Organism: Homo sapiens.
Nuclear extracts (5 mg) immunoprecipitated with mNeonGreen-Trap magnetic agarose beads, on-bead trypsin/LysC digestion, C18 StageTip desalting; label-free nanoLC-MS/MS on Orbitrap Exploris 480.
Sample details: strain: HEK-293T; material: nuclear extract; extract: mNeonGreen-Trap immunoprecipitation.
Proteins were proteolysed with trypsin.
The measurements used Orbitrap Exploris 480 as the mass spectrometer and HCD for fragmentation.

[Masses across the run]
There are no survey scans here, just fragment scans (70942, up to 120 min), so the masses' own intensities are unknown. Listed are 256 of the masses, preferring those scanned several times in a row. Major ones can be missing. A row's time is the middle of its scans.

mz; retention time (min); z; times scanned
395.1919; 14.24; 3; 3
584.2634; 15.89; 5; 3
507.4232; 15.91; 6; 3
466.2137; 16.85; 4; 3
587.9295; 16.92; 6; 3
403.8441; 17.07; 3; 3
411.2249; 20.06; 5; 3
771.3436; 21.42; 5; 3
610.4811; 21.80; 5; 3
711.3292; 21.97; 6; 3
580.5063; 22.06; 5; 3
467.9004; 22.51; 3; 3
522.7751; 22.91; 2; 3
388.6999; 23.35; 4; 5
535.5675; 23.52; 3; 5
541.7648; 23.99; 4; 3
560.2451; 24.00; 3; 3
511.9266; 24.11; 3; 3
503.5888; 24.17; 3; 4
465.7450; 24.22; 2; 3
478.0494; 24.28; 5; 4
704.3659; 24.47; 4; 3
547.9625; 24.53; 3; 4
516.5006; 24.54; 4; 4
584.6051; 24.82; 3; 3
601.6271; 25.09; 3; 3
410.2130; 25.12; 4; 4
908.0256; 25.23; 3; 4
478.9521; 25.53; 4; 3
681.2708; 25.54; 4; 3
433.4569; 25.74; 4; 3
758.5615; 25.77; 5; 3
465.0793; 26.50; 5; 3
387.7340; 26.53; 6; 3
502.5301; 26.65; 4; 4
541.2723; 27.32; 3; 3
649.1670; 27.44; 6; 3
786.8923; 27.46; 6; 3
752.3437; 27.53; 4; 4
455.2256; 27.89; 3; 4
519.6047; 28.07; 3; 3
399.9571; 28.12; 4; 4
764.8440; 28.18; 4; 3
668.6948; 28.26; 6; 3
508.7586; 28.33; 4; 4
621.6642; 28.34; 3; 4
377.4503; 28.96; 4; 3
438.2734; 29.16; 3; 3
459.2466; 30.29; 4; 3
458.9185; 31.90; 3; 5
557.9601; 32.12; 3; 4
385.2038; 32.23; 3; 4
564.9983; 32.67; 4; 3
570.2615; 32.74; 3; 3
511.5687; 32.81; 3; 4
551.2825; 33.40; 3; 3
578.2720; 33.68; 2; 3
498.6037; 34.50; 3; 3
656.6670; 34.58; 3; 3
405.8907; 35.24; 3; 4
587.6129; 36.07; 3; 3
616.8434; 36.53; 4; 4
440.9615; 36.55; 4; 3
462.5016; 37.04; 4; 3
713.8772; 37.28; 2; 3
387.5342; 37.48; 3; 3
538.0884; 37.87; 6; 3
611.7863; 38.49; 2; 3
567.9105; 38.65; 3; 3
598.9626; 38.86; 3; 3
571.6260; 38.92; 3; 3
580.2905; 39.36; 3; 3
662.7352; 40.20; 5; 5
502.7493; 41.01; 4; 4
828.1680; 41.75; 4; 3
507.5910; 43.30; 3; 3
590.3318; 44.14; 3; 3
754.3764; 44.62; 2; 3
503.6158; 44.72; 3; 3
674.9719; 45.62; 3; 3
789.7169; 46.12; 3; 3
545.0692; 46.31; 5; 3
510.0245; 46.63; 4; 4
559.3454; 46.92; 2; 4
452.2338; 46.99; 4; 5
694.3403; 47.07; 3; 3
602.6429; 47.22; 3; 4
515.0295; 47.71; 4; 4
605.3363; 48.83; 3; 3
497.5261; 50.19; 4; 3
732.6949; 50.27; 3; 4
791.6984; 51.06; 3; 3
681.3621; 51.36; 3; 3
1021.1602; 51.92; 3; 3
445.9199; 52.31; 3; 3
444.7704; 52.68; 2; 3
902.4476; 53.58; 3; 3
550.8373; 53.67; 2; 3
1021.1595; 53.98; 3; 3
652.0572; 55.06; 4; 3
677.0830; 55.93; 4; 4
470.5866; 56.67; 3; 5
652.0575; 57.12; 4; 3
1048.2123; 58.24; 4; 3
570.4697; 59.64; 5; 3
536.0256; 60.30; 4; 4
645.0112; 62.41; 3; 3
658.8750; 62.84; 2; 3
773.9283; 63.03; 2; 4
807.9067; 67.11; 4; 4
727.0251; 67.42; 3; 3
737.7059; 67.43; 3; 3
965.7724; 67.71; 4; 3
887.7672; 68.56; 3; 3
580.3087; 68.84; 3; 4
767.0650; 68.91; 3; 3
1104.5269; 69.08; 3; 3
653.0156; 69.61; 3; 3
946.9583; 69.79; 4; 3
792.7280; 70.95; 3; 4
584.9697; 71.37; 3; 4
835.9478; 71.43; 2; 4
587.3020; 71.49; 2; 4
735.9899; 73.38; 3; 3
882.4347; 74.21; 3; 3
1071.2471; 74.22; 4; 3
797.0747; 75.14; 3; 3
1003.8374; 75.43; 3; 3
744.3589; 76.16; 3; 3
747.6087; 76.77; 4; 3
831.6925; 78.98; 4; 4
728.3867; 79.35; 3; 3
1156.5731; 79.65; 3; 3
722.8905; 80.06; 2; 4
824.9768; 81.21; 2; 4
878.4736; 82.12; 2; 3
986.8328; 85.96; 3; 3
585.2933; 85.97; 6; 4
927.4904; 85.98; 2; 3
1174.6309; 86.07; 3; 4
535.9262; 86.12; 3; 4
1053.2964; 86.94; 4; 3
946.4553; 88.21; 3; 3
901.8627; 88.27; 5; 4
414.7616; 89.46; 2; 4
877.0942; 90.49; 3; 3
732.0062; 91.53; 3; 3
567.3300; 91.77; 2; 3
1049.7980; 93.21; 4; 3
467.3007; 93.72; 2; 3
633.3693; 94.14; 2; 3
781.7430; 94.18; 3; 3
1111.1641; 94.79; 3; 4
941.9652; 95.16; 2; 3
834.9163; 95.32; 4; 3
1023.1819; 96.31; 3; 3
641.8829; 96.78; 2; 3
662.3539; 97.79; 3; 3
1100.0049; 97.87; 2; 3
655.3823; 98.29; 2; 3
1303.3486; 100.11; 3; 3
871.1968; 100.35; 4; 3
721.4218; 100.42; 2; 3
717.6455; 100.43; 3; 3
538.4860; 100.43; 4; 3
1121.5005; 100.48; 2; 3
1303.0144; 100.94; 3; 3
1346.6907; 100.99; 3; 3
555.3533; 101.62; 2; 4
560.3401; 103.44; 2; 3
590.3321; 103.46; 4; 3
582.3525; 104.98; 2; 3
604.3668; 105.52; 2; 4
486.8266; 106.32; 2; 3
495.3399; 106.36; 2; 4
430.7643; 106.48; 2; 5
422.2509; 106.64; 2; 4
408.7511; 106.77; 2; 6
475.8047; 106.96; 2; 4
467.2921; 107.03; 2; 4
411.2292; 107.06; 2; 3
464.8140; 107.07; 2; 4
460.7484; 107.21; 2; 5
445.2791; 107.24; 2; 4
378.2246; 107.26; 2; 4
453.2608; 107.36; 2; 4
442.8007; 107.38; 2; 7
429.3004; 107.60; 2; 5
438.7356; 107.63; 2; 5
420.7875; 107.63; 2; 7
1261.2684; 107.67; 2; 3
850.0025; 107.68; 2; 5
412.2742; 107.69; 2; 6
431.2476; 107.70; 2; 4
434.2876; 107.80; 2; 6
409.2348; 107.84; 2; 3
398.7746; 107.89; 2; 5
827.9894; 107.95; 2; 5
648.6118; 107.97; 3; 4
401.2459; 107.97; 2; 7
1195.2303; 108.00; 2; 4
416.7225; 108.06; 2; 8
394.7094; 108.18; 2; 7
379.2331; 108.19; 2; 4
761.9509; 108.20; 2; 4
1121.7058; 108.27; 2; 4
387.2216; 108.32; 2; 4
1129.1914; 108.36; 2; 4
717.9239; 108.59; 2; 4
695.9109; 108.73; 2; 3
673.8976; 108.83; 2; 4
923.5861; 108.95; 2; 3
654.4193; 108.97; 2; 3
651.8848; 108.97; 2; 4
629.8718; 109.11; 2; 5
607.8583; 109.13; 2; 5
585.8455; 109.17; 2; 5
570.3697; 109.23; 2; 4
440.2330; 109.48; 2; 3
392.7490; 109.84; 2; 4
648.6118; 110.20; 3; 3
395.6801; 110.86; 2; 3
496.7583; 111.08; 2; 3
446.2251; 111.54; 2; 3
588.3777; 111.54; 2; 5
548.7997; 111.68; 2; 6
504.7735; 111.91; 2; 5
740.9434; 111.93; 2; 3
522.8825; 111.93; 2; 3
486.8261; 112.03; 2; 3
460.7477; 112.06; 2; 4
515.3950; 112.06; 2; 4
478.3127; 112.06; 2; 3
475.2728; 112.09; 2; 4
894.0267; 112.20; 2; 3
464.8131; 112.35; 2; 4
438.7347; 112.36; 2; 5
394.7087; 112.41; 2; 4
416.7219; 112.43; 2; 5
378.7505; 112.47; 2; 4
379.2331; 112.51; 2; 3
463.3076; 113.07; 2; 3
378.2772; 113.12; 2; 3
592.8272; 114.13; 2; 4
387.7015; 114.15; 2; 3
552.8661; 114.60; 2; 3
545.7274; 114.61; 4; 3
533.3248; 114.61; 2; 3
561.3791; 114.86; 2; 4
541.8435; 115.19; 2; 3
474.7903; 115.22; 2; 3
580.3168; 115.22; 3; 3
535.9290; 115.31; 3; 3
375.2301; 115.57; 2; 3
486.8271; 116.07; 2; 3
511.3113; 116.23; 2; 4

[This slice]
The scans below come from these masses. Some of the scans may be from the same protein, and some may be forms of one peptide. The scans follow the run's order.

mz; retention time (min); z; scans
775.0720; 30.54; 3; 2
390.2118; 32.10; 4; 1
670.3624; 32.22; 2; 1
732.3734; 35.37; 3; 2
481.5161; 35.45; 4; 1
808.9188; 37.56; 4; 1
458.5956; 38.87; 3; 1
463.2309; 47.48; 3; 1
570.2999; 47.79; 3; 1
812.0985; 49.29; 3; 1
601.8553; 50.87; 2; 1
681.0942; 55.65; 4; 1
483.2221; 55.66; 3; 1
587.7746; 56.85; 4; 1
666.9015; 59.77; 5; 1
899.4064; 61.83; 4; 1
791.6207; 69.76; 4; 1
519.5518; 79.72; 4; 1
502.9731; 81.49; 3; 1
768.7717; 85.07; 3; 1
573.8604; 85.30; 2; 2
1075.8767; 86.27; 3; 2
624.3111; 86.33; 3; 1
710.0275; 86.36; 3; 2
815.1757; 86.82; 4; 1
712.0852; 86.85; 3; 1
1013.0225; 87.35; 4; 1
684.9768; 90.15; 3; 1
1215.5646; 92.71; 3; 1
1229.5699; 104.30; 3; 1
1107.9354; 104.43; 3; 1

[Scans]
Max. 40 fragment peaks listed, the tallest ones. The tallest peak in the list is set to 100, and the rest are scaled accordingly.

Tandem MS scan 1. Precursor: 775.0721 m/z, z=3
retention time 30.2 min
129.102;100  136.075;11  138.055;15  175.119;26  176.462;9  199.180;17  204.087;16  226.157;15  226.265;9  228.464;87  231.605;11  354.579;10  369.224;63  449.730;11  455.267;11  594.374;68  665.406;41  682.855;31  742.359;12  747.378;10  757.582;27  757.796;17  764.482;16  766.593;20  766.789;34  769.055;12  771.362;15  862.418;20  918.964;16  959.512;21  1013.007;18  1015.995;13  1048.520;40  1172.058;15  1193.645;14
Identified fragments: 175.119 -> y1 +R; 369.224 -> y3 +PP; 594.374 -> y5 +PK; 665.406 -> y6 +A; 764.482 -> y7 +V; 1193.645 -> y14; 682.855 -> y17²⁺ +GGG; 747.378 -> y18²⁺ +E; 862.418 -> y20²⁺ +TE; 918.964 -> y21²⁺ +L; 1013.007 -> y23²⁺ +ST; 1048.520 -> y24²⁺ +A; 959.512 -> b9; 771.362 -> b19-H2O²⁺; 769.055 -> p-H2O³⁺; 226.157 -> internal PK
Candidate: KVASTLTEEGGGGGGGGGSVAPKPPR, 90%
Protein: Zinc finger protein 384 (ZNF384, Q8TF68)

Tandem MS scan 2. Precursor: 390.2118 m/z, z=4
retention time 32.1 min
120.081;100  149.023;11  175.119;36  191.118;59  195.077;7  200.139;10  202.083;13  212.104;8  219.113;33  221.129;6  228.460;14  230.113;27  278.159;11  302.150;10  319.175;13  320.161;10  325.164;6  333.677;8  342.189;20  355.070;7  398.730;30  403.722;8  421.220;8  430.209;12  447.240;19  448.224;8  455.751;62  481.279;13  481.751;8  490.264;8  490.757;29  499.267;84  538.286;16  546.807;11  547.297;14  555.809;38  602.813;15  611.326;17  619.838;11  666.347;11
Identified fragments: 175.119 -> y1 +R; 278.159 -> y4²⁺ +SHR; 342.189 -> y5²⁺ +Q; 228.460 -> y5³⁺; 398.730 -> y6²⁺ +L; 455.751 -> y7²⁺ +N; 499.267 -> y8²⁺ +S; 555.809 -> y9²⁺ +L; 619.838 -> y10²⁺ +Q; 447.240 -> y11³⁺ +T; 219.113 -> b2 +AF; 320.161 -> b3 +T; 538.286 -> y4-NH3; 666.347 -> y5-NH3; 333.677 -> y5-NH3²⁺; 490.264 -> y8-H2O²⁺; 490.757 -> y8-NH3²⁺; 546.807 -> y9-H2O²⁺; 547.297 -> y9-NH3²⁺; 611.326 -> y10-NH3²⁺; 302.150 -> b3-H2O; 430.209 -> b4-H2O; 191.118 -> a2; 202.083 -> internal SN; 212.104 -> internal TQ-H2O; 230.113 -> internal TQ; 120.081 -> Imm-F
Candidate: AFTQLSNLQSHRR, 99%
Protein: Zinc finger protein 384 (ZNF384, Q8TF68)

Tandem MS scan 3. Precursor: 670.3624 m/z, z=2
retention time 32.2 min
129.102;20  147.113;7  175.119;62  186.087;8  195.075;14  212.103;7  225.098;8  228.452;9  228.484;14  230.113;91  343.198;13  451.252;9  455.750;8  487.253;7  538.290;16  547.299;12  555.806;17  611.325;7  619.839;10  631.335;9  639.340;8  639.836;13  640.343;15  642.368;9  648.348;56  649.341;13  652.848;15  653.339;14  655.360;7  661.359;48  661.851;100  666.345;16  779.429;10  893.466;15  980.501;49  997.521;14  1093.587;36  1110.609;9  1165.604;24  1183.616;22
Relative to scan 2, this peptide measures about 218.11 Da lighter. Recurring here: that scan's y1, y7²⁺, y9²⁺ and y10²⁺.
Identified fragments: 175.119 -> y1 +R; 455.750 -> y7²⁺; 997.521 -> y8 +S; 1110.609 -> y9 +L; 555.806 -> y9²⁺; 619.839 -> y10²⁺ +Q; 230.113 -> b2 +TQ; 343.198 -> b3 +L; 1165.604 -> b10; 451.252 -> y3-NH3; 538.290 -> y4-NH3; 666.345 -> y5-NH3; 779.429 -> y6-NH3; 893.466 -> y7-NH3; 980.501 -> y8-NH3; 1093.587 -> y9-NH3; 547.299 -> y9-NH3²⁺; 611.325 -> y10-NH3²⁺; 212.103 -> b2-H2O; 639.340 -> b6-H2O; 661.359 -> p-H2O²⁺; 661.851 -> p-NH3²⁺; 225.098 -> internal SH
Candidate: TQLSNLQSHRR, 99%
Protein: Zinc finger protein 384 (ZNF384, Q8TF68)

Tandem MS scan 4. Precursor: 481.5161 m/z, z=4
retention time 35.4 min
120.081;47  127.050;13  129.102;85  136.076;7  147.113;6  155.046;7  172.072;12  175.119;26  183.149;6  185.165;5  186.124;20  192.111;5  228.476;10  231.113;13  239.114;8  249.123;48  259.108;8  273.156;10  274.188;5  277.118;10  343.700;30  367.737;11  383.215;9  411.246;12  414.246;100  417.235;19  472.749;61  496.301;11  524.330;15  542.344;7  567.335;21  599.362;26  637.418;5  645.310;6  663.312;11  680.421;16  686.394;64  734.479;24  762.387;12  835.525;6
Identified fragments: 175.119 -> y1 +R; 274.188 -> y2 +V; 411.246 -> y3 +H; 524.330 -> y4 +L; 637.418 -> y5 +I; 367.737 -> y6²⁺ +P; 835.525 -> y7 +T; 172.072 -> b2 +GN; 155.046 -> b2-NH3; 120.081 -> Imm-F
Candidate: GNFADKEPTKTPILHVR, 99%
Protein: Fanconi anemia group B protein (FANCB, Q8NB91)
Probable second peptide in the scan: RFGQSSVLAIHAR (3+, m/z 481.27): 383.215 -> y3; 496.301 -> y4; 567.335 -> y5; 680.421 -> y6; 762.387 -> b7

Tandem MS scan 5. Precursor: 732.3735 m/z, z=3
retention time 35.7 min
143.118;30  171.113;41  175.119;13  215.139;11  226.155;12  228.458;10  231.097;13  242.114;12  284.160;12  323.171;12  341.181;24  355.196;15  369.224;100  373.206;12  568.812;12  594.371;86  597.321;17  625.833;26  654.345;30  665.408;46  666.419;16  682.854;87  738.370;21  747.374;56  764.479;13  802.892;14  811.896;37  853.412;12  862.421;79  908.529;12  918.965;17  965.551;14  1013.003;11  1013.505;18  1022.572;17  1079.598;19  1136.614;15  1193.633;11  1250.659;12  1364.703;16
Relative to scan 1, the neutral mass is about 128.10 Da lighter. The peaks in common include that scan's y6, y7, y14, y17²⁺, y18²⁺, y20²⁺, y21²⁺ and y23²⁺.
Identified fragments: 175.119 -> y1 +R; 369.224 -> y3 +PP; 594.371 -> y5 +PK; 665.408 -> y6 +A; 764.479 -> y7 +V; 908.529 -> y9 +GS; 965.551 -> y10 +G; 1022.572 -> y11 +G; 1079.598 -> y12 +G; 1136.614 -> y13 +G; 568.812 -> y13²⁺; 1193.633 -> y14 +G; 597.321 -> y14²⁺; 1250.659 -> y15 +G; 625.833 -> y15²⁺; 654.345 -> y16²⁺ +G; 1364.703 -> y17 +G; 682.854 -> y17²⁺; 747.374 -> y18²⁺ +E; 811.896 -> y19²⁺ +E; 862.421 -> y20²⁺ +T; 918.965 -> y21²⁺ +L; 1013.003 -> y23²⁺ +ST; 171.113 -> b2 +VA; 738.370 -> y18-H2O²⁺; 802.892 -> y19-H2O²⁺; 853.412 -> y20-H2O²⁺; 341.181 -> b4-H2O; 143.118 -> a2; 215.139 -> internal TL; 226.155 -> internal PK; 231.097 -> internal TE; 355.196 -> internal SVAP; 373.206 -> internal ASTL; 1013.505 -> y23²⁺ isotope
Candidate: VASTLTEEGGGGGGGGGSVAPKPPR, 99%
Protein: Zinc finger protein 384 (ZNF384, Q8TF68)

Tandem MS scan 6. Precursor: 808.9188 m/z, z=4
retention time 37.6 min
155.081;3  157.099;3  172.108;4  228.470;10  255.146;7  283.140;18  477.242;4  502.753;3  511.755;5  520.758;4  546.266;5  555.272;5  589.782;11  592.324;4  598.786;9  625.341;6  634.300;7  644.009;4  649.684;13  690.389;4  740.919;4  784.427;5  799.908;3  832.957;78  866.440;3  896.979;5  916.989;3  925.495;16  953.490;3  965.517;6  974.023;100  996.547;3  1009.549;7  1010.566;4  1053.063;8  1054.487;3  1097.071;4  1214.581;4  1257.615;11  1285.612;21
Identified fragments: no ion series assigned
Candidate: none found

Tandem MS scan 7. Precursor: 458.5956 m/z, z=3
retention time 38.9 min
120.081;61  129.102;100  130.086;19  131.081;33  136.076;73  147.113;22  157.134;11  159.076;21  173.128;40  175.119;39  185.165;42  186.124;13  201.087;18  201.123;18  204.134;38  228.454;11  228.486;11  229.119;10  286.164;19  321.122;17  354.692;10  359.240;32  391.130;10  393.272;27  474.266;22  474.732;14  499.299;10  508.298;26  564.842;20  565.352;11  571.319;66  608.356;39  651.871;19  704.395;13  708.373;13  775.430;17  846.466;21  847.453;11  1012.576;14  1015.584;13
Identified fragments: 147.113 -> y1 +K; 204.134 -> y2 +G; 393.272 -> y7²⁺; 1015.584 -> y9 +DD; 508.298 -> y9²⁺; 564.842 -> y10²⁺ +L; 608.356 -> y11²⁺ +S; 651.871 -> y12²⁺ +S; 159.076 -> b2 +AS; 129.102 -> y1-H2O; 130.086 -> y1-NH3; 186.124 -> y2-H2O; 131.081 -> a2
Candidate: ASSLDDLRALKGK, 99%
Protein: 28S rRNA (cytosine-C(5))-methyltransferase (NSUN5, Q96P11)

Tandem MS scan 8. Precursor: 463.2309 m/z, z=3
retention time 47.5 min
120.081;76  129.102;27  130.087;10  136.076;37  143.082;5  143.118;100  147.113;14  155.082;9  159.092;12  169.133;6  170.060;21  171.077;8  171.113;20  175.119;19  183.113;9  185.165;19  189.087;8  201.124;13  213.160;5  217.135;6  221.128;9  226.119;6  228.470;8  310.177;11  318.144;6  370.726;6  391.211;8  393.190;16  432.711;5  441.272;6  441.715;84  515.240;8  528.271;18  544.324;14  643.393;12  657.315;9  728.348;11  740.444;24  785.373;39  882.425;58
Identified fragments: 175.119 -> y1 +R; 391.211 -> y3 +CL; 528.271 -> y4 +H; 657.315 -> y5 +E; 728.348 -> y6 +A; 785.373 -> y7 +G; 393.190 -> y7²⁺; 882.425 -> y8 +P; 441.715 -> y8²⁺; 171.113 -> b2 +GL; 432.711 -> y8-H2O²⁺; 143.118 -> a2; 155.082 -> internal PG; 171.077 -> internal ST-H2O; 183.113 -> internal LS-H2O; 189.087 -> internal ST; 201.124 -> internal LS; 226.119 -> internal PGA; 120.081 -> Imm-F
Candidate: GLSTFPGAEHCLR, 99%
Protein: 28S rRNA (cytosine-C(5))-methyltransferase (NSUN5, Q96P11) (or a close relative)

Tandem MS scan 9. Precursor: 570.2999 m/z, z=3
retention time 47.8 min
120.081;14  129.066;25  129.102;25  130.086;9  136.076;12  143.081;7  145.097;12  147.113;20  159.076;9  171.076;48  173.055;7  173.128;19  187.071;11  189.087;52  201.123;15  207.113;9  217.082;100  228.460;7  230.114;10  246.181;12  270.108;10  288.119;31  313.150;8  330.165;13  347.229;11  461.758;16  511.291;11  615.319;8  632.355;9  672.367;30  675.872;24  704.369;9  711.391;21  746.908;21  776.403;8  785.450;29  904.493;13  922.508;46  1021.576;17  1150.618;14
Identified fragments: 147.113 -> y1 +K; 246.181 -> y2 +V; 347.229 -> y3 +T; 672.367 -> y6 +STH; 785.450 -> y7 +L; 922.508 -> y8 +H; 461.758 -> y8²⁺; 1021.576 -> y9 +V; 511.291 -> y9²⁺; 1150.618 -> y10 +E; 632.355 -> y11²⁺ +L; 675.872 -> y12²⁺ +S; 711.391 -> y13²⁺ +A; 746.908 -> y14²⁺ +A; 217.082 -> b2 +TD; 288.119 -> b3 +A; 129.102 -> y1-H2O; 130.086 -> y1-NH3; 904.493 -> y8-H2O; 270.108 -> b3-H2O; 189.087 -> a2; 143.081 -> internal AA; 159.076 -> internal AS; 173.128 -> internal SL-CO; 187.071 -> internal DA; 201.123 -> internal SL; 230.114 -> internal AAS; 330.165 -> internal SLE
Candidate: TDAASLEVHLSTHTVK, 99%
Protein: Zinc finger protein 384 (ZNF384, Q8TF68)

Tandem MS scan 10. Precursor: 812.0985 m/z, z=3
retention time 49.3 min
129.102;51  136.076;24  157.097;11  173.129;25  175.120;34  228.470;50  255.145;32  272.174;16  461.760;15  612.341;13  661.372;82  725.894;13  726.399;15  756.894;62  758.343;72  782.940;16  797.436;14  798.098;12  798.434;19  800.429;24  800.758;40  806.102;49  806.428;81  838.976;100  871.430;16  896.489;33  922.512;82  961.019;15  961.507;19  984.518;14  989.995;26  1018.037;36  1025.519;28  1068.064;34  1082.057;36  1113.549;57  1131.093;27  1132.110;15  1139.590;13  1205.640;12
Identified fragments: 175.120 -> y1 +R; 272.174 -> y2 +P; 922.512 -> y9; 461.760 -> y9²⁺; 661.372 -> y13²⁺; 725.894 -> y14²⁺ +E; 838.976 -> y16²⁺ +LL; 896.489 -> y17²⁺ +D; 961.019 -> y18²⁺ +E; 1018.037 -> y19²⁺ +N; 1139.590 -> y21²⁺ +SR; 157.097 -> b2 +GV; 758.343 -> b7; 871.430 -> b8 +L; 984.518 -> b9 +L; 1113.549 -> b10 +E; 756.894 -> b14²⁺; 961.507 -> b19²⁺; 1025.519 -> b20²⁺ +Q; 1082.057 -> b21²⁺ +L; 255.145 -> y2-NH3; 1205.640 -> y12-NH3; 1131.093 -> y21-NH3²⁺; 129.102 -> a2; 806.102 -> p-H2O³⁺; 806.428 -> p-NH3³⁺; 726.399 -> y14²⁺ isotope
Candidate: GVSRNEDLLEVGSRPGPASQLPR, 99%
Protein: 28S rRNA (cytosine-C(5))-methyltransferase (NSUN5, Q96P11)

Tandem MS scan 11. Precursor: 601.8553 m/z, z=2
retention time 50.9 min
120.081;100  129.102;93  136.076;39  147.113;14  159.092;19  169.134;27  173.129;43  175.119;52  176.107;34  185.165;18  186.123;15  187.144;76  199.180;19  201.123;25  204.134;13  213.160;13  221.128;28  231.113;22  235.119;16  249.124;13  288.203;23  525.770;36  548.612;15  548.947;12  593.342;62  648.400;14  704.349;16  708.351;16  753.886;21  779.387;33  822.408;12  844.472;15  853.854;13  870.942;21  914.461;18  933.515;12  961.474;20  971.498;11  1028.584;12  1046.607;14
Identified fragments: 175.119 -> y1 +R; 933.515 -> y9; 1046.607 -> y10 +L; 844.472 -> b8; 1028.584 -> b10 +LA; 593.342 -> p-NH3²⁺
Candidate: RLASMATLLAR, 90%
Protein: 28S rRNA (cytosine-C(5))-methyltransferase (NSUN5, Q96P11)

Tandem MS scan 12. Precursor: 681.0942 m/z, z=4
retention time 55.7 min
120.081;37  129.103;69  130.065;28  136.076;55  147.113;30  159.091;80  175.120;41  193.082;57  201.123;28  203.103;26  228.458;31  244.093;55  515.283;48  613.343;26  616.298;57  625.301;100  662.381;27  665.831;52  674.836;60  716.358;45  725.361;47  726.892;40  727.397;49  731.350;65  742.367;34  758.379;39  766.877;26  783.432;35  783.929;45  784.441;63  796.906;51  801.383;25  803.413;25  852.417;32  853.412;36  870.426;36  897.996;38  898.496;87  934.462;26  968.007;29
Identified fragments: 193.082 -> y2 +SS; 742.367 -> y7; 870.426 -> y8 +Q; 625.301 -> b11²⁺; 674.836 -> b12²⁺ +V; 725.361 -> b13²⁺ +T; 852.417 -> y8-H2O; 853.412 -> y8-NH3; 616.298 -> b11-H2O²⁺; 665.831 -> b12-H2O²⁺; 716.358 -> b13-H2O²⁺; 766.877 -> b14-H2O²⁺
Candidate: TAEHHKDICLTVTTSTIQVEHLASS, 90%
Protein: Zinc finger protein 384 (ZNF384, Q8TF68)

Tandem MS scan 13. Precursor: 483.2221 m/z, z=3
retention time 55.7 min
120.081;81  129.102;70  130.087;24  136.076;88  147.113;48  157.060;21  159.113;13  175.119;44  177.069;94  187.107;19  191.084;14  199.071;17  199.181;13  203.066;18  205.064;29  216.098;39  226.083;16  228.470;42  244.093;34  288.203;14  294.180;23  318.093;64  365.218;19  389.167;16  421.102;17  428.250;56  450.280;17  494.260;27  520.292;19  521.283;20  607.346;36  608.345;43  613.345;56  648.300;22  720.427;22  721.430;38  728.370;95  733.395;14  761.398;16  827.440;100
Identified fragments: 175.119 -> y1 +R; 450.280 -> y3 +FK; 613.345 -> y4 +Y; 728.370 -> y5 +D; 827.440 -> y6 +V; 205.064 -> b2 +TC; 177.069 -> a2; 203.066 -> internal SD; 318.093 -> internal SDD; 421.102 -> internal CSDD; 120.081 -> Imm-F; 136.076 -> Imm-Y
Candidate: TCSDDVVDYFKR, 99%
Protein: 28S rRNA (cytosine-C(5))-methyltransferase (NSUN5, Q96P11)

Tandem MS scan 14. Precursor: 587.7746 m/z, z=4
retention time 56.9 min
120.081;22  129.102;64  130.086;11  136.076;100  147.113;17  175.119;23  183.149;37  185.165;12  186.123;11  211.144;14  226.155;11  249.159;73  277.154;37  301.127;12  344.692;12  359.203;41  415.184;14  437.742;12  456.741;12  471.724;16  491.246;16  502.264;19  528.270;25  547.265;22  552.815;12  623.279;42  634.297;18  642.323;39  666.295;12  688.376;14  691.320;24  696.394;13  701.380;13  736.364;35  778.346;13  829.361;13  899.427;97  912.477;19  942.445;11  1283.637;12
Identified fragments: 175.119 -> y1 +R; 359.203 -> y3 +PS; 547.265 -> y5 +GM; 634.297 -> y6 +S; 691.320 -> y7 +G; 778.346 -> y8 +S; 301.127 -> b2 +YH; 666.295 -> b5 +EVH; 829.361 -> b6 +Y; 415.184 -> b6²⁺; 942.445 -> b7 +I; 471.724 -> b7²⁺; 528.270 -> b8²⁺ +L; 1283.637 -> b10 +LD; 642.323 -> b10²⁺; 136.076 -> Imm-Y
Candidate: YHEVHYILLDPSCSGSGMPSR, 99%
Protein: 28S rRNA (cytosine-C(5))-methyltransferase (NSUN5, Q96P11)

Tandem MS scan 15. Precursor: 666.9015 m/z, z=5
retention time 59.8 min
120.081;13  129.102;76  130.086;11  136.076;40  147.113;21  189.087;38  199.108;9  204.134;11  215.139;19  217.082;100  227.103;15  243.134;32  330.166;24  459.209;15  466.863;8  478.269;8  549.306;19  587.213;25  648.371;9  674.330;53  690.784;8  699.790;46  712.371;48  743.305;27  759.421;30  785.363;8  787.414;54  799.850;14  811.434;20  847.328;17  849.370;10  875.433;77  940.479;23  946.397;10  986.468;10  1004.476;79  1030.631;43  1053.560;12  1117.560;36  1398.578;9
Identified fragments: 147.113 -> y1 +K; 204.134 -> y2 +G; 712.371 -> y6; 1398.578 -> y12; 699.790 -> y12²⁺; 466.863 -> y12³⁺; 743.305 -> y13²⁺ +S; 799.850 -> y14²⁺ +L; 674.330 -> b6; 787.414 -> b7 +L; 129.102 -> y1-H2O; 130.086 -> y1-NH3; 690.784 -> y12-H2O²⁺; 759.421 -> a7; 587.213 -> internal PEMND; 136.076 -> Imm-Y
Candidate: RMLESGLPEMNDPYVLSPEDDDDHQKDGK, 90%
Protein: Zinc finger protein 384 (ZNF384, Q8TF68)
Probable second peptide in the scan: SEIEYYAM[Oxidation]LAK (2+, m/z 667.32): 217.082 -> b2; 330.166 -> b3; 459.209 -> b4; 478.269 -> y4; 549.306 -> y5; 875.433 -> y7; 1004.476 -> y8; 1117.560 -> y9

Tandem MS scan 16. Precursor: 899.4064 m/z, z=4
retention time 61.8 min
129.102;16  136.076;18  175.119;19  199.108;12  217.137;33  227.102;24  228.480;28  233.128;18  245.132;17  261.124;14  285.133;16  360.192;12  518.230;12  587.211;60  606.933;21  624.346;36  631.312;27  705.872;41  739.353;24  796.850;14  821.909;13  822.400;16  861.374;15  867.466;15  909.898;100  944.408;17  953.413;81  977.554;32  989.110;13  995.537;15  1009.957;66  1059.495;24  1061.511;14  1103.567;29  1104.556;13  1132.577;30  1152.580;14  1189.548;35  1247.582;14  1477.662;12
Identified fragments: 175.119 -> y1 +R; 624.346 -> y5; 867.466 -> y7 +KD; 1132.577 -> y9 +HQ; 796.850 -> y13²⁺; 861.374 -> y14²⁺ +E; 909.898 -> y15²⁺ +P; 606.933 -> y15³⁺; 953.413 -> y16²⁺ +S; 1009.957 -> y17²⁺ +L; 1059.495 -> y18²⁺ +V; 1189.548 -> y20²⁺ +PY; 245.132 -> b2 +ML; 518.230 -> b5 +ESG; 631.312 -> b6 +L; 944.408 -> y16-H2O²⁺; 217.137 -> a2; 199.108 -> internal PE-CO; 227.102 -> internal PE; 233.128 -> internal PY-CO; 261.124 -> internal PY; 360.192 -> internal PYV; 587.211 -> internal PEMND; 136.076 -> Imm-Y
Candidate: MLESGLPEMNDPYVLSPEDDDDHQKDGKTYR, 99%
Protein: Zinc finger protein 384 (ZNF384, Q8TF68)

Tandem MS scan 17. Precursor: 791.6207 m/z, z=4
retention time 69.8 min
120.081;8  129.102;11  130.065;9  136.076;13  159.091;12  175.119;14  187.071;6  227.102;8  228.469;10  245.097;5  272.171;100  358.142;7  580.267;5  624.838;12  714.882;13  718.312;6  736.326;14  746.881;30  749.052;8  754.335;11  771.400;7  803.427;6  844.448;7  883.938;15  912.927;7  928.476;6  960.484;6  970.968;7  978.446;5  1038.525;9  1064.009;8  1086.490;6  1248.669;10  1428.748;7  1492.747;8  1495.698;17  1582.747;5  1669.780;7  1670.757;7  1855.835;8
Identified fragments: 175.119 -> y1 +R; 272.171 -> y2 +P; 883.938 -> y15²⁺; 970.968 -> y17²⁺ +SS; 1064.009 -> y19²⁺ +GE; 580.267 -> b5; 754.335 -> b7 +SS; 978.446 -> y9-NH3; 736.326 -> b7-H2O; 187.071 -> internal GE; 227.102 -> internal PE; 120.081 -> Imm-F; 136.076 -> Imm-Y; 159.091 -> Imm-W
Candidate: EAEHLSSPWGESSPEELRFGSLTYSDPR, 90%
Protein: GATOR2 complex protein WDR59 (WDR59, Q6PJI9)

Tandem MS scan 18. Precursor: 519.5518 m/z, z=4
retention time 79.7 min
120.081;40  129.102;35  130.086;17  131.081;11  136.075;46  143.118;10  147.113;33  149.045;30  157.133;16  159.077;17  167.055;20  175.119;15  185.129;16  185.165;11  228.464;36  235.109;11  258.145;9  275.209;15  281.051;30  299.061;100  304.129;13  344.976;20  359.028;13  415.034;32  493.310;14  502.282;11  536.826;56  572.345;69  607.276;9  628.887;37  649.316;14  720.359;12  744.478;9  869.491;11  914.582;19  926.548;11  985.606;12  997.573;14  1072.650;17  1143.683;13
Identified fragments: 147.113 -> y1 +K; 275.209 -> y2 +K; 744.478 -> y6; 914.582 -> y8 +GL; 985.606 -> y9 +A; 493.310 -> y9²⁺; 1072.650 -> y10 +S; 536.826 -> y10²⁺; 1143.683 -> y11 +A; 572.345 -> y11²⁺; 628.887 -> y12²⁺ +I; 649.316 -> b6; 720.359 -> b7 +A; 129.102 -> y1-H2O; 130.086 -> y1-NH3; 304.129 -> b3-H2O; 131.081 -> internal SA-CO; 157.133 -> internal IA-CO; 159.077 -> internal SA; 185.129 -> internal IA; 258.145 -> internal EK; 136.075 -> Imm-Y
Candidate: YSAVLDAVIASAGLLRAEKK, 99%
Protein: 28S rRNA (cytosine-C(5))-methyltransferase (NSUN5, Q96P11)

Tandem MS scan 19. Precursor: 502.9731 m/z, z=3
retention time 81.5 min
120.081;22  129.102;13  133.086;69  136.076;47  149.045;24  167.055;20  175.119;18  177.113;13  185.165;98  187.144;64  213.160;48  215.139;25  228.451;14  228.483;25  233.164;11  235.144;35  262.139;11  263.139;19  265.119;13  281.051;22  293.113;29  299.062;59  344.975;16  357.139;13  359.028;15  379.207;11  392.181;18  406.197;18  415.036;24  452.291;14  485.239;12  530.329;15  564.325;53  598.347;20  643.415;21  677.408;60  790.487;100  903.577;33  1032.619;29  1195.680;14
Identified fragments: 175.119 -> y1 +R; 379.207 -> y3 +GF; 564.325 -> y5 +GK; 677.408 -> y6 +L; 790.487 -> y7 +L; 903.577 -> y8 +L; 452.291 -> y8²⁺; 1032.619 -> y9 +E; 1195.680 -> y10 +Y; 598.347 -> y10²⁺; 213.160 -> b2 +VL; 185.165 -> a2; 235.144 -> internal VY-CO; 263.139 -> internal VY; 265.119 -> internal YE-CO; 293.113 -> internal YE; 392.181 -> internal VYE; 406.197 -> internal YEL; 120.081 -> Imm-F; 136.076 -> Imm-Y
Candidate: VLVYELLLGKGFR, 99%
Protein: 28S rRNA (cytosine-C(5))-methyltransferase (NSUN5, Q96P11)

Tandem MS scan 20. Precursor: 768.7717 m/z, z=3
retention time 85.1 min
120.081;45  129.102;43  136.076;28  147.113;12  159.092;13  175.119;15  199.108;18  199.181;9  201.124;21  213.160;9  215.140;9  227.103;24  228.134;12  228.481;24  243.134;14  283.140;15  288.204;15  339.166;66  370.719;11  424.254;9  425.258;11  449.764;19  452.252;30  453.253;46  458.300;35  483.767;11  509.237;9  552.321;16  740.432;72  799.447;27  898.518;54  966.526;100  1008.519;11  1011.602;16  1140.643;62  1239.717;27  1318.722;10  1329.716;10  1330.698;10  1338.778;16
Identified fragments: 147.113 -> y1 +K; 458.300 -> y4 +PLT; 740.432 -> y7 +PGQ; 370.719 -> y7²⁺; 966.526 -> y9 +PE; 483.767 -> y9²⁺; 799.447 -> b7; 898.518 -> b8 +V; 449.764 -> b8²⁺; 1011.602 -> b9 +I; 1140.643 -> b10 +E; 1239.717 -> b11 +V; 1338.778 -> b12 +V; 129.102 -> y1-H2O; 199.108 -> internal PE-CO; 213.160 -> internal VI; 215.140 -> internal LT; 227.103 -> internal PE; 243.134 -> internal IE; 283.140 -> internal PGQ; 509.237 -> internal PEPGQ
Candidate: GRILIMDVIEVVPEPGQPLTK, 90%
Protein: Cleavage and polyadenylation specificity factor subunit 1 (CPSF1, Q10570)

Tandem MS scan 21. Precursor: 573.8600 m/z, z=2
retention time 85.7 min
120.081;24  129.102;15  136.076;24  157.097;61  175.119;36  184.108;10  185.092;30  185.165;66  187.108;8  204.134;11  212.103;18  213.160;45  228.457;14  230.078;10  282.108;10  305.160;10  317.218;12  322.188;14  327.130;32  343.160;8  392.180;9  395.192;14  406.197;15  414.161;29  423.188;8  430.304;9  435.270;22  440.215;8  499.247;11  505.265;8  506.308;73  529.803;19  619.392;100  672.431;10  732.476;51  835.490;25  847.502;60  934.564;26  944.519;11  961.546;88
Compared with scan 19, the neutral mass is about 360.19 Da lighter. Recurring here: scan 19's b2. Shifted by that mass: that scan's y5 to 204.134 (y2 here), y6 to 317.218 (y3 here), y7 to 430.304 (y4 here), y9 to 672.431 (y6 here), y10 to 835.490 (y7 here).
Identified fragments: 204.134 -> y2 +GK; 317.218 -> y3 +L; 430.304 -> y4 +L; 672.431 -> y6 +EL; 835.490 -> y7 +Y; 934.564 -> y8 +V; 213.160 -> b2 +VL; 129.102 -> y1-H2O; 187.108 -> y2-NH3; 185.165 -> a2; 392.180 -> internal VYE; 406.197 -> internal YEL; 505.265 -> internal LVYE; 136.076 -> Imm-Y
Candidate: VLVYELLLGK, 99%
Protein: 28S rRNA (cytosine-C(5))-methyltransferase (NSUN5, Q96P11)
Probable second peptide in the scan: SPNDLLALFR (2+, m/z 573.32): 175.119 -> y1; 185.092 -> b2; 322.188 -> y2; 414.161 -> b4; 435.270 -> y3; 506.308 -> y4; 619.392 -> y5; 732.476 -> y6; 847.502 -> y7; 961.546 -> y8

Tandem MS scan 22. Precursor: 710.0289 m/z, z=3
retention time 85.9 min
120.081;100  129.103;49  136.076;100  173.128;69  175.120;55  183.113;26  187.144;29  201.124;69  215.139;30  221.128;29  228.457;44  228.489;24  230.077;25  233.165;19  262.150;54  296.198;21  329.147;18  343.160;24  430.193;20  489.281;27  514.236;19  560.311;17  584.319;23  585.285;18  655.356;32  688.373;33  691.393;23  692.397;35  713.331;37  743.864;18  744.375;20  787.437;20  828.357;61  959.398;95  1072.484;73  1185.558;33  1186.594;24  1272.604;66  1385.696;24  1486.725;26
Identified fragments: 175.120 -> y1 +R; 262.150 -> y2 +S; 514.236 -> y4 +HD; 713.331 -> y6 +QA; 828.357 -> y7 +D; 959.398 -> y8 +M; 1072.484 -> y9 +L; 1185.558 -> y10 +L; 1272.604 -> y11 +S; 1385.696 -> y12 +L; 1486.725 -> y13 +T; 743.864 -> y13²⁺; 201.124 -> b2 +LS; 183.113 -> b2-H2O; 296.198 -> b3-H2O; 173.128 -> a2; 187.144 -> internal TL-CO; 215.139 -> internal TL; 230.077 -> internal ND; 329.147 -> internal NDV; 343.160 -> internal LND; 430.193 -> internal SLND
Candidate: LSLNDVTLSLLMDQAHDSR, 99%
Protein: Fanconi anemia group B protein (FANCB, Q8NB91)

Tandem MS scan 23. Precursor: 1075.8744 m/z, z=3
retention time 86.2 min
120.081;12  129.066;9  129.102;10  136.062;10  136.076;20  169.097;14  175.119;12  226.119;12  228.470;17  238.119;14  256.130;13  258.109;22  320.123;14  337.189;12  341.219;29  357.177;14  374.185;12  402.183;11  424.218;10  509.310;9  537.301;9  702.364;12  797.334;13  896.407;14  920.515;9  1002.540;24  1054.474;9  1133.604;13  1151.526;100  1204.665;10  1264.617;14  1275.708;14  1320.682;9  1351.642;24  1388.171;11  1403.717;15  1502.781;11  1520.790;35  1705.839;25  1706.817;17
Identified fragments: 797.334 -> y7; 1054.474 -> y10 +SGI; 1151.526 -> y11 +P; 1264.617 -> y12 +L; 1351.642 -> y13 +S; 1705.839 -> y17; 402.183 -> b5; 896.407 -> b9; 1320.682 -> b13; 1520.790 -> b15 +TV; 129.102 -> y1-H2O; 1403.717 -> b14-H2O; 702.364 -> b14-H2O²⁺; 1502.781 -> b15-H2O; 374.185 -> a5; 169.097 -> internal AP; 238.119 -> internal PAS-H2O; 256.130 -> internal PAS; 136.076 -> Imm-Y
Candidate: GCGLAPPHYPTLLTVPASVSLPSGISMDTESK, 90%
Protein: Zinc finger protein 384 (ZNF384, Q8TF68)

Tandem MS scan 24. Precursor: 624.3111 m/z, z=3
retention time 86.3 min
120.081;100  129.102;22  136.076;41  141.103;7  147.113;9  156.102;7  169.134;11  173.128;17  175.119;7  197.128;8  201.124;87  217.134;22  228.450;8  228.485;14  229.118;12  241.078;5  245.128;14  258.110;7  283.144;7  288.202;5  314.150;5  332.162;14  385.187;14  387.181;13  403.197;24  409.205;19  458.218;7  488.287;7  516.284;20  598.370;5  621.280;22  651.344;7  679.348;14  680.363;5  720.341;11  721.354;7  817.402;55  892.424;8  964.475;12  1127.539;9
Identified fragments: 147.113 -> y1 +K; 387.181 -> y3 +HC; 458.218 -> y4 +A; 621.280 -> y5 +Y; 720.341 -> y6 +V; 817.402 -> y7 +P; 409.205 -> y7²⁺; 964.475 -> y8 +F; 1127.539 -> y9 +Y; 229.118 -> b2 +DI; 129.102 -> y1-H2O; 201.124 -> a2; 169.134 -> internal PV-CO; 197.128 -> internal PV; 217.134 -> internal PF-CO; 241.078 -> internal HC; 245.128 -> internal PF; 314.150 -> internal PFS-H2O; 332.162 -> internal PFS; 403.197 -> internal PFSA; 516.284 -> internal PFSAI; 679.348 -> internal PFSAIY; 120.081 -> Imm-F; 136.076 -> Imm-Y
Candidate: DIPFSAIYFPVYAHCK, 99%
Protein: Electrogenic aspartate/glutamate antiporter SLC25A12, mitochondrial (SLC25A12, O75746)

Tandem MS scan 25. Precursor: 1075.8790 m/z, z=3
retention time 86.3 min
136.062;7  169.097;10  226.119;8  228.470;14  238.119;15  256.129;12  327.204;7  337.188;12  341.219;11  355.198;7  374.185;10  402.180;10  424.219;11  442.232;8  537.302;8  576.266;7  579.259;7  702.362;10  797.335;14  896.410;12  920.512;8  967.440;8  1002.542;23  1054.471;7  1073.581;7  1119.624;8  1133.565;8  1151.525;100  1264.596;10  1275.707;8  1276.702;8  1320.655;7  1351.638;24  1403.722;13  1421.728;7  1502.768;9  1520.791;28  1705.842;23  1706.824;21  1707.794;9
The same precursor as scan 23 and at about the same time. Shared peaks include that scan's b9, b15, y7, y10, y11, y12, y13 and y17.
Identified fragments: 579.259 -> y5; 797.335 -> y7 +SM; 967.440 -> y9 +GI; 1054.471 -> y10 +S; 1151.525 -> y11 +P; 576.266 -> y11²⁺; 1264.596 -> y12 +L; 1351.638 -> y13 +S; 1705.842 -> y17; 402.180 -> b5; 896.410 -> b9; 1421.728 -> b14; 1520.791 -> b15 +V; 1403.722 -> b14-H2O; 702.362 -> b14-H2O²⁺; 1502.768 -> b15-H2O; 374.185 -> a5; 169.097 -> internal AP; 238.119 -> internal PAS-H2O; 256.129 -> internal PAS; 355.198 -> internal VPAS; 442.232 -> internal PASVS
Candidate: GCGLAPPHYPTLLTVPASVSLPSGISMDTESK, 90%
Protein: Zinc finger protein 384 (ZNF384, Q8TF68)

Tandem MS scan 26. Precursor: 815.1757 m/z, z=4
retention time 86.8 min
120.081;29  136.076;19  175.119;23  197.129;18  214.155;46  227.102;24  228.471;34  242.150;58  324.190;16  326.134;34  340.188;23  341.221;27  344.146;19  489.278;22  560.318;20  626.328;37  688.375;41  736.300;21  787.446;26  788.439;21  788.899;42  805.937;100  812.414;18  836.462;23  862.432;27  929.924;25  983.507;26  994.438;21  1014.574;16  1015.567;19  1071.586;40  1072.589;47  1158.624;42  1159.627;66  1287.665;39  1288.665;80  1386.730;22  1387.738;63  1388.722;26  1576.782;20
Identified fragments: 175.119 -> y1 +R; 1576.782 -> y13; 788.899 -> y13²⁺; 862.432 -> y14²⁺ +F; 626.328 -> b5; 836.462 -> b7 +PL; 983.507 -> b8 +M[Oxidation]; 120.081 -> Imm-F; 136.076 -> Imm-Y
Candidate: HFLLDPLM[Oxidation]PELLVFPAQTDLHEHPLYR, 60%
Protein: 28S rRNA (cytosine-C(5))-methyltransferase (NSUN5, Q96P11), if the peptide is right

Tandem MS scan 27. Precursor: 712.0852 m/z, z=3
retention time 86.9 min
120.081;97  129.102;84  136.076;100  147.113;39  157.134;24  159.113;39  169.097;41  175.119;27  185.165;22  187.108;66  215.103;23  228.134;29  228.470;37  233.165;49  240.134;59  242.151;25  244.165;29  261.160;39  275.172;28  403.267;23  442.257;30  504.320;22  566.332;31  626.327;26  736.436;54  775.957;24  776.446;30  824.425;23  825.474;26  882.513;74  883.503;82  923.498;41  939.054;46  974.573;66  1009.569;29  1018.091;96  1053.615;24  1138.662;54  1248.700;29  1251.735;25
Identified fragments: 147.113 -> y1 +K; 275.172 -> y3 +GA; 403.267 -> y4 +K; 566.332 -> y5 +Y; 736.436 -> y7 +GL; 883.503 -> y8 +F; 442.257 -> y8²⁺; 1053.615 -> y10 +GI; 775.957 -> y14²⁺; 882.513 -> y16²⁺ +NV; 939.054 -> y17²⁺ +L; 974.573 -> y18²⁺ +A; 1018.091 -> y19²⁺ +S; 187.108 -> b2 +VS; 1138.662 -> b11; 1251.735 -> b12 +I; 129.102 -> y1-H2O; 1009.569 -> y19-NH3²⁺; 169.097 -> b2-H2O; 240.134 -> b3-H2O; 776.446 -> b15-NH3²⁺; 159.113 -> a2; 228.134 -> internal LN; 233.165 -> internal IF-CO; 261.160 -> internal IF; 120.081 -> Imm-F; 136.076 -> Imm-Y
Candidate: VSALNVLRDLGIFGLYKGAK, 99%
Protein: Electrogenic aspartate/glutamate antiporter SLC25A12, mitochondrial (SLC25A12, O75746)

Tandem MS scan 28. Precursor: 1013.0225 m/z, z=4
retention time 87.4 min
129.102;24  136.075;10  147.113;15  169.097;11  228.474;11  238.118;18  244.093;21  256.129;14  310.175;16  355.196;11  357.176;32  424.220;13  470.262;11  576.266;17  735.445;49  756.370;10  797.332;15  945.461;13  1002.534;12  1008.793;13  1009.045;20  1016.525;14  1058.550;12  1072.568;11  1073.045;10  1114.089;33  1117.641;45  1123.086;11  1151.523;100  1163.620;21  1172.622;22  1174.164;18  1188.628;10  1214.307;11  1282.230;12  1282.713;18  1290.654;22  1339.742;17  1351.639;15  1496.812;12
Relative to scan 25, this peptide measures about 823.45 Da heavier. The peaks in common include scan 25's y7, y11, y11²⁺ and y13.
Identified fragments: 147.113 -> y1 +K; 797.332 -> y7; 1151.523 -> y11; 576.266 -> y11²⁺; 1351.639 -> y13 +SL; 244.093 -> b2 +DQ; 357.176 -> b3 +L; 470.262 -> b4 +L; 1072.568 -> b20²⁺; 1123.086 -> b21²⁺ +T; 1172.622 -> b22²⁺ +V; 129.102 -> y1-H2O; 1114.089 -> b21-H2O²⁺; 1163.620 -> b22-H2O²⁺; 169.097 -> internal AP; 238.118 -> internal PAS-H2O; 256.129 -> internal PAS; 355.196 -> internal PEK; 136.075 -> Imm-Y
Candidate: DQLLPEKGCGLAPPHYPTLLTVPASVSLPSGISMDTESK, 90%
Protein: Zinc finger protein 384 (ZNF384, Q8TF68)

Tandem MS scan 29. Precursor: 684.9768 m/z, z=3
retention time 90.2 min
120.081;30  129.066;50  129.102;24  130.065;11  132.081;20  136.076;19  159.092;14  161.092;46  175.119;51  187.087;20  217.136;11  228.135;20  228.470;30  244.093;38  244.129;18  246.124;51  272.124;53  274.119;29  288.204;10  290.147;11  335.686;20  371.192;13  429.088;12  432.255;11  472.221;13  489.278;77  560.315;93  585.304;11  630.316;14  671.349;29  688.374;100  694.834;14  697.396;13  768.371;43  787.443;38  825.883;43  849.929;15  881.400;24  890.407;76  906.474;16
Identified fragments: 175.119 -> y1 +R; 290.147 -> y2 +D; 688.374 -> y5 +RLE; 630.316 -> y10²⁺; 694.834 -> y11²⁺ +E; 768.371 -> y12²⁺ +F; 825.883 -> y13²⁺ +D; 890.407 -> y14²⁺ +E; 274.119 -> b2 +SW; 671.349 -> y5-NH3; 335.686 -> y5-H2O²⁺; 881.400 -> y14-H2O²⁺; 246.124 -> a2; 120.081 -> Imm-F; 159.092 -> Imm-W
Candidate: SWEDFEEELEARLEDR, 99%
Protein: Treslin (TICRR, Q7Z2Z1)

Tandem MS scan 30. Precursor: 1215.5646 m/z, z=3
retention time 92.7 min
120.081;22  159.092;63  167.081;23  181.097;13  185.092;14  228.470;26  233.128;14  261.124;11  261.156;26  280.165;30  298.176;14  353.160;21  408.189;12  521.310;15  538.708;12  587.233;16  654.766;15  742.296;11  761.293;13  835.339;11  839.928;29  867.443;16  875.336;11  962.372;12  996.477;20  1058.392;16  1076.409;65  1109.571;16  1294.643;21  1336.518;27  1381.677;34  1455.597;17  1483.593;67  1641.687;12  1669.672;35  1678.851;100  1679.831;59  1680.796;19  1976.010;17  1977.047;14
Identified fragments: 261.156 -> y2 +NK; 521.310 -> y4 +FI; 867.443 -> y7 +NTM; 996.477 -> y8 +E; 1109.571 -> y9 +I; 1294.643 -> y11 +GQ; 1381.677 -> y12 +S; 1678.851 -> y15 +PTV; 839.928 -> y15²⁺; 1976.010 -> y18 +PSI; 761.293 -> b6; 875.336 -> b7 +N; 962.372 -> b8 +S; 1076.409 -> b9 +N; 538.708 -> b9²⁺; 587.233 -> b10²⁺ +P; 1336.518 -> b11 +Y; 1483.593 -> b12 +F; 742.296 -> b12²⁺; 1669.672 -> b13 +W; 835.339 -> b13²⁺; 1058.392 -> b9-H2O; 1455.597 -> a12; 1641.687 -> a13; 167.081 -> internal PS-H2O; 185.092 -> internal PS; 233.128 -> internal PY-CO; 261.124 -> internal PY; 280.165 -> internal PSI-H2O; 298.176 -> internal PSI; 408.189 -> internal PYF; 120.081 -> Imm-F; 159.092 -> Imm-W
Candidate: MEESHFNSNPYFWPSIPTVSGQIENTMFINK, 99%
Protein: Zinc finger protein 384 (ZNF384, Q8TF68)

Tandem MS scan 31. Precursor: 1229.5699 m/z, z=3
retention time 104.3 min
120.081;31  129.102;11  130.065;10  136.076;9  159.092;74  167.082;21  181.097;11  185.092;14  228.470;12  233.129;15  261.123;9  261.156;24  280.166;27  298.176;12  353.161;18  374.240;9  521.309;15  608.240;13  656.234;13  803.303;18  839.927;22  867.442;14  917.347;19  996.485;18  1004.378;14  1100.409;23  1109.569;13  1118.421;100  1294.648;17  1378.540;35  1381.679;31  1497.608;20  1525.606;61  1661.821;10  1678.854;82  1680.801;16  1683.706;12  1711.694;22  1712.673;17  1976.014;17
Compared with scan 30, this peptide measures about 42.02 Da heavier. Recurring here: that scan's y7, y8, y9, y11, y12, y15, y15²⁺ and y18. Shifted by that mass, divided by the ion's charge: scan 30's b6 to 803.303, b7 to 917.347, b8 to 1004.378, b9 to 1118.421, b10²⁺ to 608.240.
Identified fragments: 261.156 -> y2 +NK; 374.240 -> y3 +I; 521.309 -> y4 +F; 867.442 -> y7 +NTM; 996.485 -> y8 +E; 1109.569 -> y9 +I; 1294.648 -> y11 +GQ; 1381.679 -> y12 +S; 1678.854 -> y15 +PTV; 839.927 -> y15²⁺; 1976.014 -> y18 +PSI; 656.234 -> b5; 803.303 -> b6 +F; 917.347 -> b7 +N; 1004.378 -> b8 +S; 1118.421 -> b9 +N; 608.240 -> b10²⁺ +P; 1378.540 -> b11 +Y; 1525.606 -> b12 +F; 1711.694 -> b13 +W; 129.102 -> y1-H2O; 1661.821 -> y15-NH3; 1100.409 -> b9-H2O; 1497.608 -> a12; 167.082 -> internal PS-H2O; 185.092 -> internal PS; 233.129 -> internal PY-CO; 261.123 -> internal PY; 280.166 -> internal PSI-H2O; 298.176 -> internal PSI; 120.081 -> Imm-F; 136.076 -> Imm-Y; 159.092 -> Imm-W
Candidate: [Acetyl]-MEESHFNSNPYFWPSIPTVSGQIENTMFINK, 99%
Protein: Zinc finger protein 384 (ZNF384, Q8TF68)

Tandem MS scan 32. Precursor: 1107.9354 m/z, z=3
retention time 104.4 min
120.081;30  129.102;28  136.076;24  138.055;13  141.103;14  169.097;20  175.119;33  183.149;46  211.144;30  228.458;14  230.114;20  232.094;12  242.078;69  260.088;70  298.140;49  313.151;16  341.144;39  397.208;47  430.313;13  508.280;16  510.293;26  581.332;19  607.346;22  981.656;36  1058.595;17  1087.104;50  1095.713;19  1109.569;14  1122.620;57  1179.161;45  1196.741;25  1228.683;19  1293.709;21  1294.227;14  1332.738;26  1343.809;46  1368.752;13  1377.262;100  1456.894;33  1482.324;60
Identified fragments: 175.119 -> y1 +R; 430.313 -> y3 +K[Methyl]I; 981.656 -> y8; 1196.741 -> y10 +TN; 1343.809 -> y11 +F; 1456.894 -> y12 +I; 1058.595 -> y20²⁺; 1087.104 -> y21²⁺ +G; 1122.620 -> y22²⁺ +A; 1179.161 -> y23²⁺ +L; 1228.683 -> y24²⁺ +V; 1377.262 -> y27²⁺ +PAE; 1482.324 -> y29²⁺ +PL; 260.088 -> b3 +DGS; 1368.752 -> y27-NH3²⁺; 242.078 -> b3-H2O; 341.144 -> b4-H2O; 232.094 -> a3; 141.103 -> internal PA-CO; 169.097 -> internal PA; 183.149 -> internal PL-CO; 211.144 -> internal PL; 298.140 -> internal PAE; 313.151 -> internal TNP; 397.208 -> internal PAEV; 508.280 -> internal PLPAE; 510.293 -> internal PAEVL; 581.332 -> internal PAEVLA; 607.346 -> internal PLPAEV; 120.081 -> Imm-F
Candidate: DGSVPLPAEVLAGGCAGGSQVIFTNPLEIVK[Methyl]IR, 40%
Protein: Electrogenic aspartate/glutamate antiporter SLC25A12, mitochondrial (SLC25A12, O75746), if the peptide is right

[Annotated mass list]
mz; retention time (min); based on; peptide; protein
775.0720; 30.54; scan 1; KVASTLTEEGGGGGGGGGSVAPKPPR; ZNF384
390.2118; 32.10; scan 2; AFTQLSNLQSHRR; ZNF384
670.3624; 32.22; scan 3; TQLSNLQSHRR; ZNF384
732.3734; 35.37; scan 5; VASTLTEEGGGGGGGGGSVAPKPPR; ZNF384
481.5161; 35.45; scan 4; GNFADKEPTKTPILHVR; FANCB
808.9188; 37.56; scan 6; unassigned; -
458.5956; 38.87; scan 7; ASSLDDLRALKGK; NSUN5
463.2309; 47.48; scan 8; GLSTFPGAEHCLR; NSUN5 (or a close relative)
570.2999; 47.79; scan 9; TDAASLEVHLSTHTVK; ZNF384
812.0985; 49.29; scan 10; GVSRNEDLLEVGSRPGPASQLPR; NSUN5
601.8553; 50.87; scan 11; RLASMATLLAR; NSUN5
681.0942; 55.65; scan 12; TAEHHKDICLTVTTSTIQVEHLASS; ZNF384
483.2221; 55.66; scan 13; TCSDDVVDYFKR; NSUN5
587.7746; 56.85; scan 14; YHEVHYILLDPSCSGSGMPSR; NSUN5
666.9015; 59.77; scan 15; RMLESGLPEMNDPYVLSPEDDDDHQKDGK; ZNF384
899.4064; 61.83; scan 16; MLESGLPEMNDPYVLSPEDDDDHQKDGKTYR; ZNF384
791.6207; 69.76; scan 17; EAEHLSSPWGESSPEELRFGSLTYSDPR; WDR59
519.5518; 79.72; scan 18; YSAVLDAVIASAGLLRAEKK; NSUN5
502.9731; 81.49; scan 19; VLVYELLLGKGFR; NSUN5
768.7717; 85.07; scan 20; GRILIMDVIEVVPEPGQPLTK; CPSF1
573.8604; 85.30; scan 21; VLVYELLLGK; NSUN5
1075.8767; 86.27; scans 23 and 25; GCGLAPPHYPTLLTVPASVSLPSGISMDTESK; ZNF384
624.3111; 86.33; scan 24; DIPFSAIYFPVYAHCK; SLC25A12
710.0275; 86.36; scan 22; LSLNDVTLSLLMDQAHDSR; FANCB
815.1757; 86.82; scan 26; HFLLDPLM[Oxidation]PELLVFPAQTDLHEHPLYR (uncertain); NSUN5, if the peptide is right
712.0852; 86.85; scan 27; VSALNVLRDLGIFGLYKGAK; SLC25A12
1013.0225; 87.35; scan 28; DQLLPEKGCGLAPPHYPTLLTVPASVSLPSGISMDTESK; ZNF384
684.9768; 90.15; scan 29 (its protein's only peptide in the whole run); SWEDFEEELEARLEDR; TICRR (rests on one peptide)
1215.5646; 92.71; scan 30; MEESHFNSNPYFWPSIPTVSGQIENTMFINK; ZNF384
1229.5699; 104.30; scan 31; [Acetyl]-MEESHFNSNPYFWPSIPTVSGQIENTMFINK; ZNF384
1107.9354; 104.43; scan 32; DGSVPLPAEVLAGGCAGGSQVIFTNPLEIVK[Methyl]IR (only a guess); SLC25A12, if the peptide is right

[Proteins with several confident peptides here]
- Scans 1, 2, 3, 5, 9, 12, 15, 16, 23, 25, 28, 30 and 31: 11 peptides of Zinc finger protein 384 (ZNF384, Q8TF68). These scans cover residues 1-31, 34-72, 167-192, 198-229, 383-395, 413-428 and 553-577 of its 577 residues.
- Scans 4 and 22: 2 peptides of Fanconi anemia group B protein (FANCB, Q8NB91). These scans cover residues 30-46 and 499-517 of its 859 residues.
- Scans 7, 8, 10, 11, 13, 14, 18, 19 and 21: 9 peptides of 28S rRNA (cytosine-C(5))-methyltransferase (NSUN5, Q96P11). These scans cover residues 46-65, 73-85, 114-136, 145-156, 165-177, 263-273, 296-316 and 394-406 of its 429 residues. 1 of the peptides could also come from a close relative. Scan 26 may belong here too.
- Scans 24 and 27: 2 peptides of Electrogenic aspartate/glutamate antiporter SLC25A12, mitochondrial (SLC25A12, O75746). These scans cover residues 466-485 and 491-506 of its 678 residues. Scan 32 may belong here too.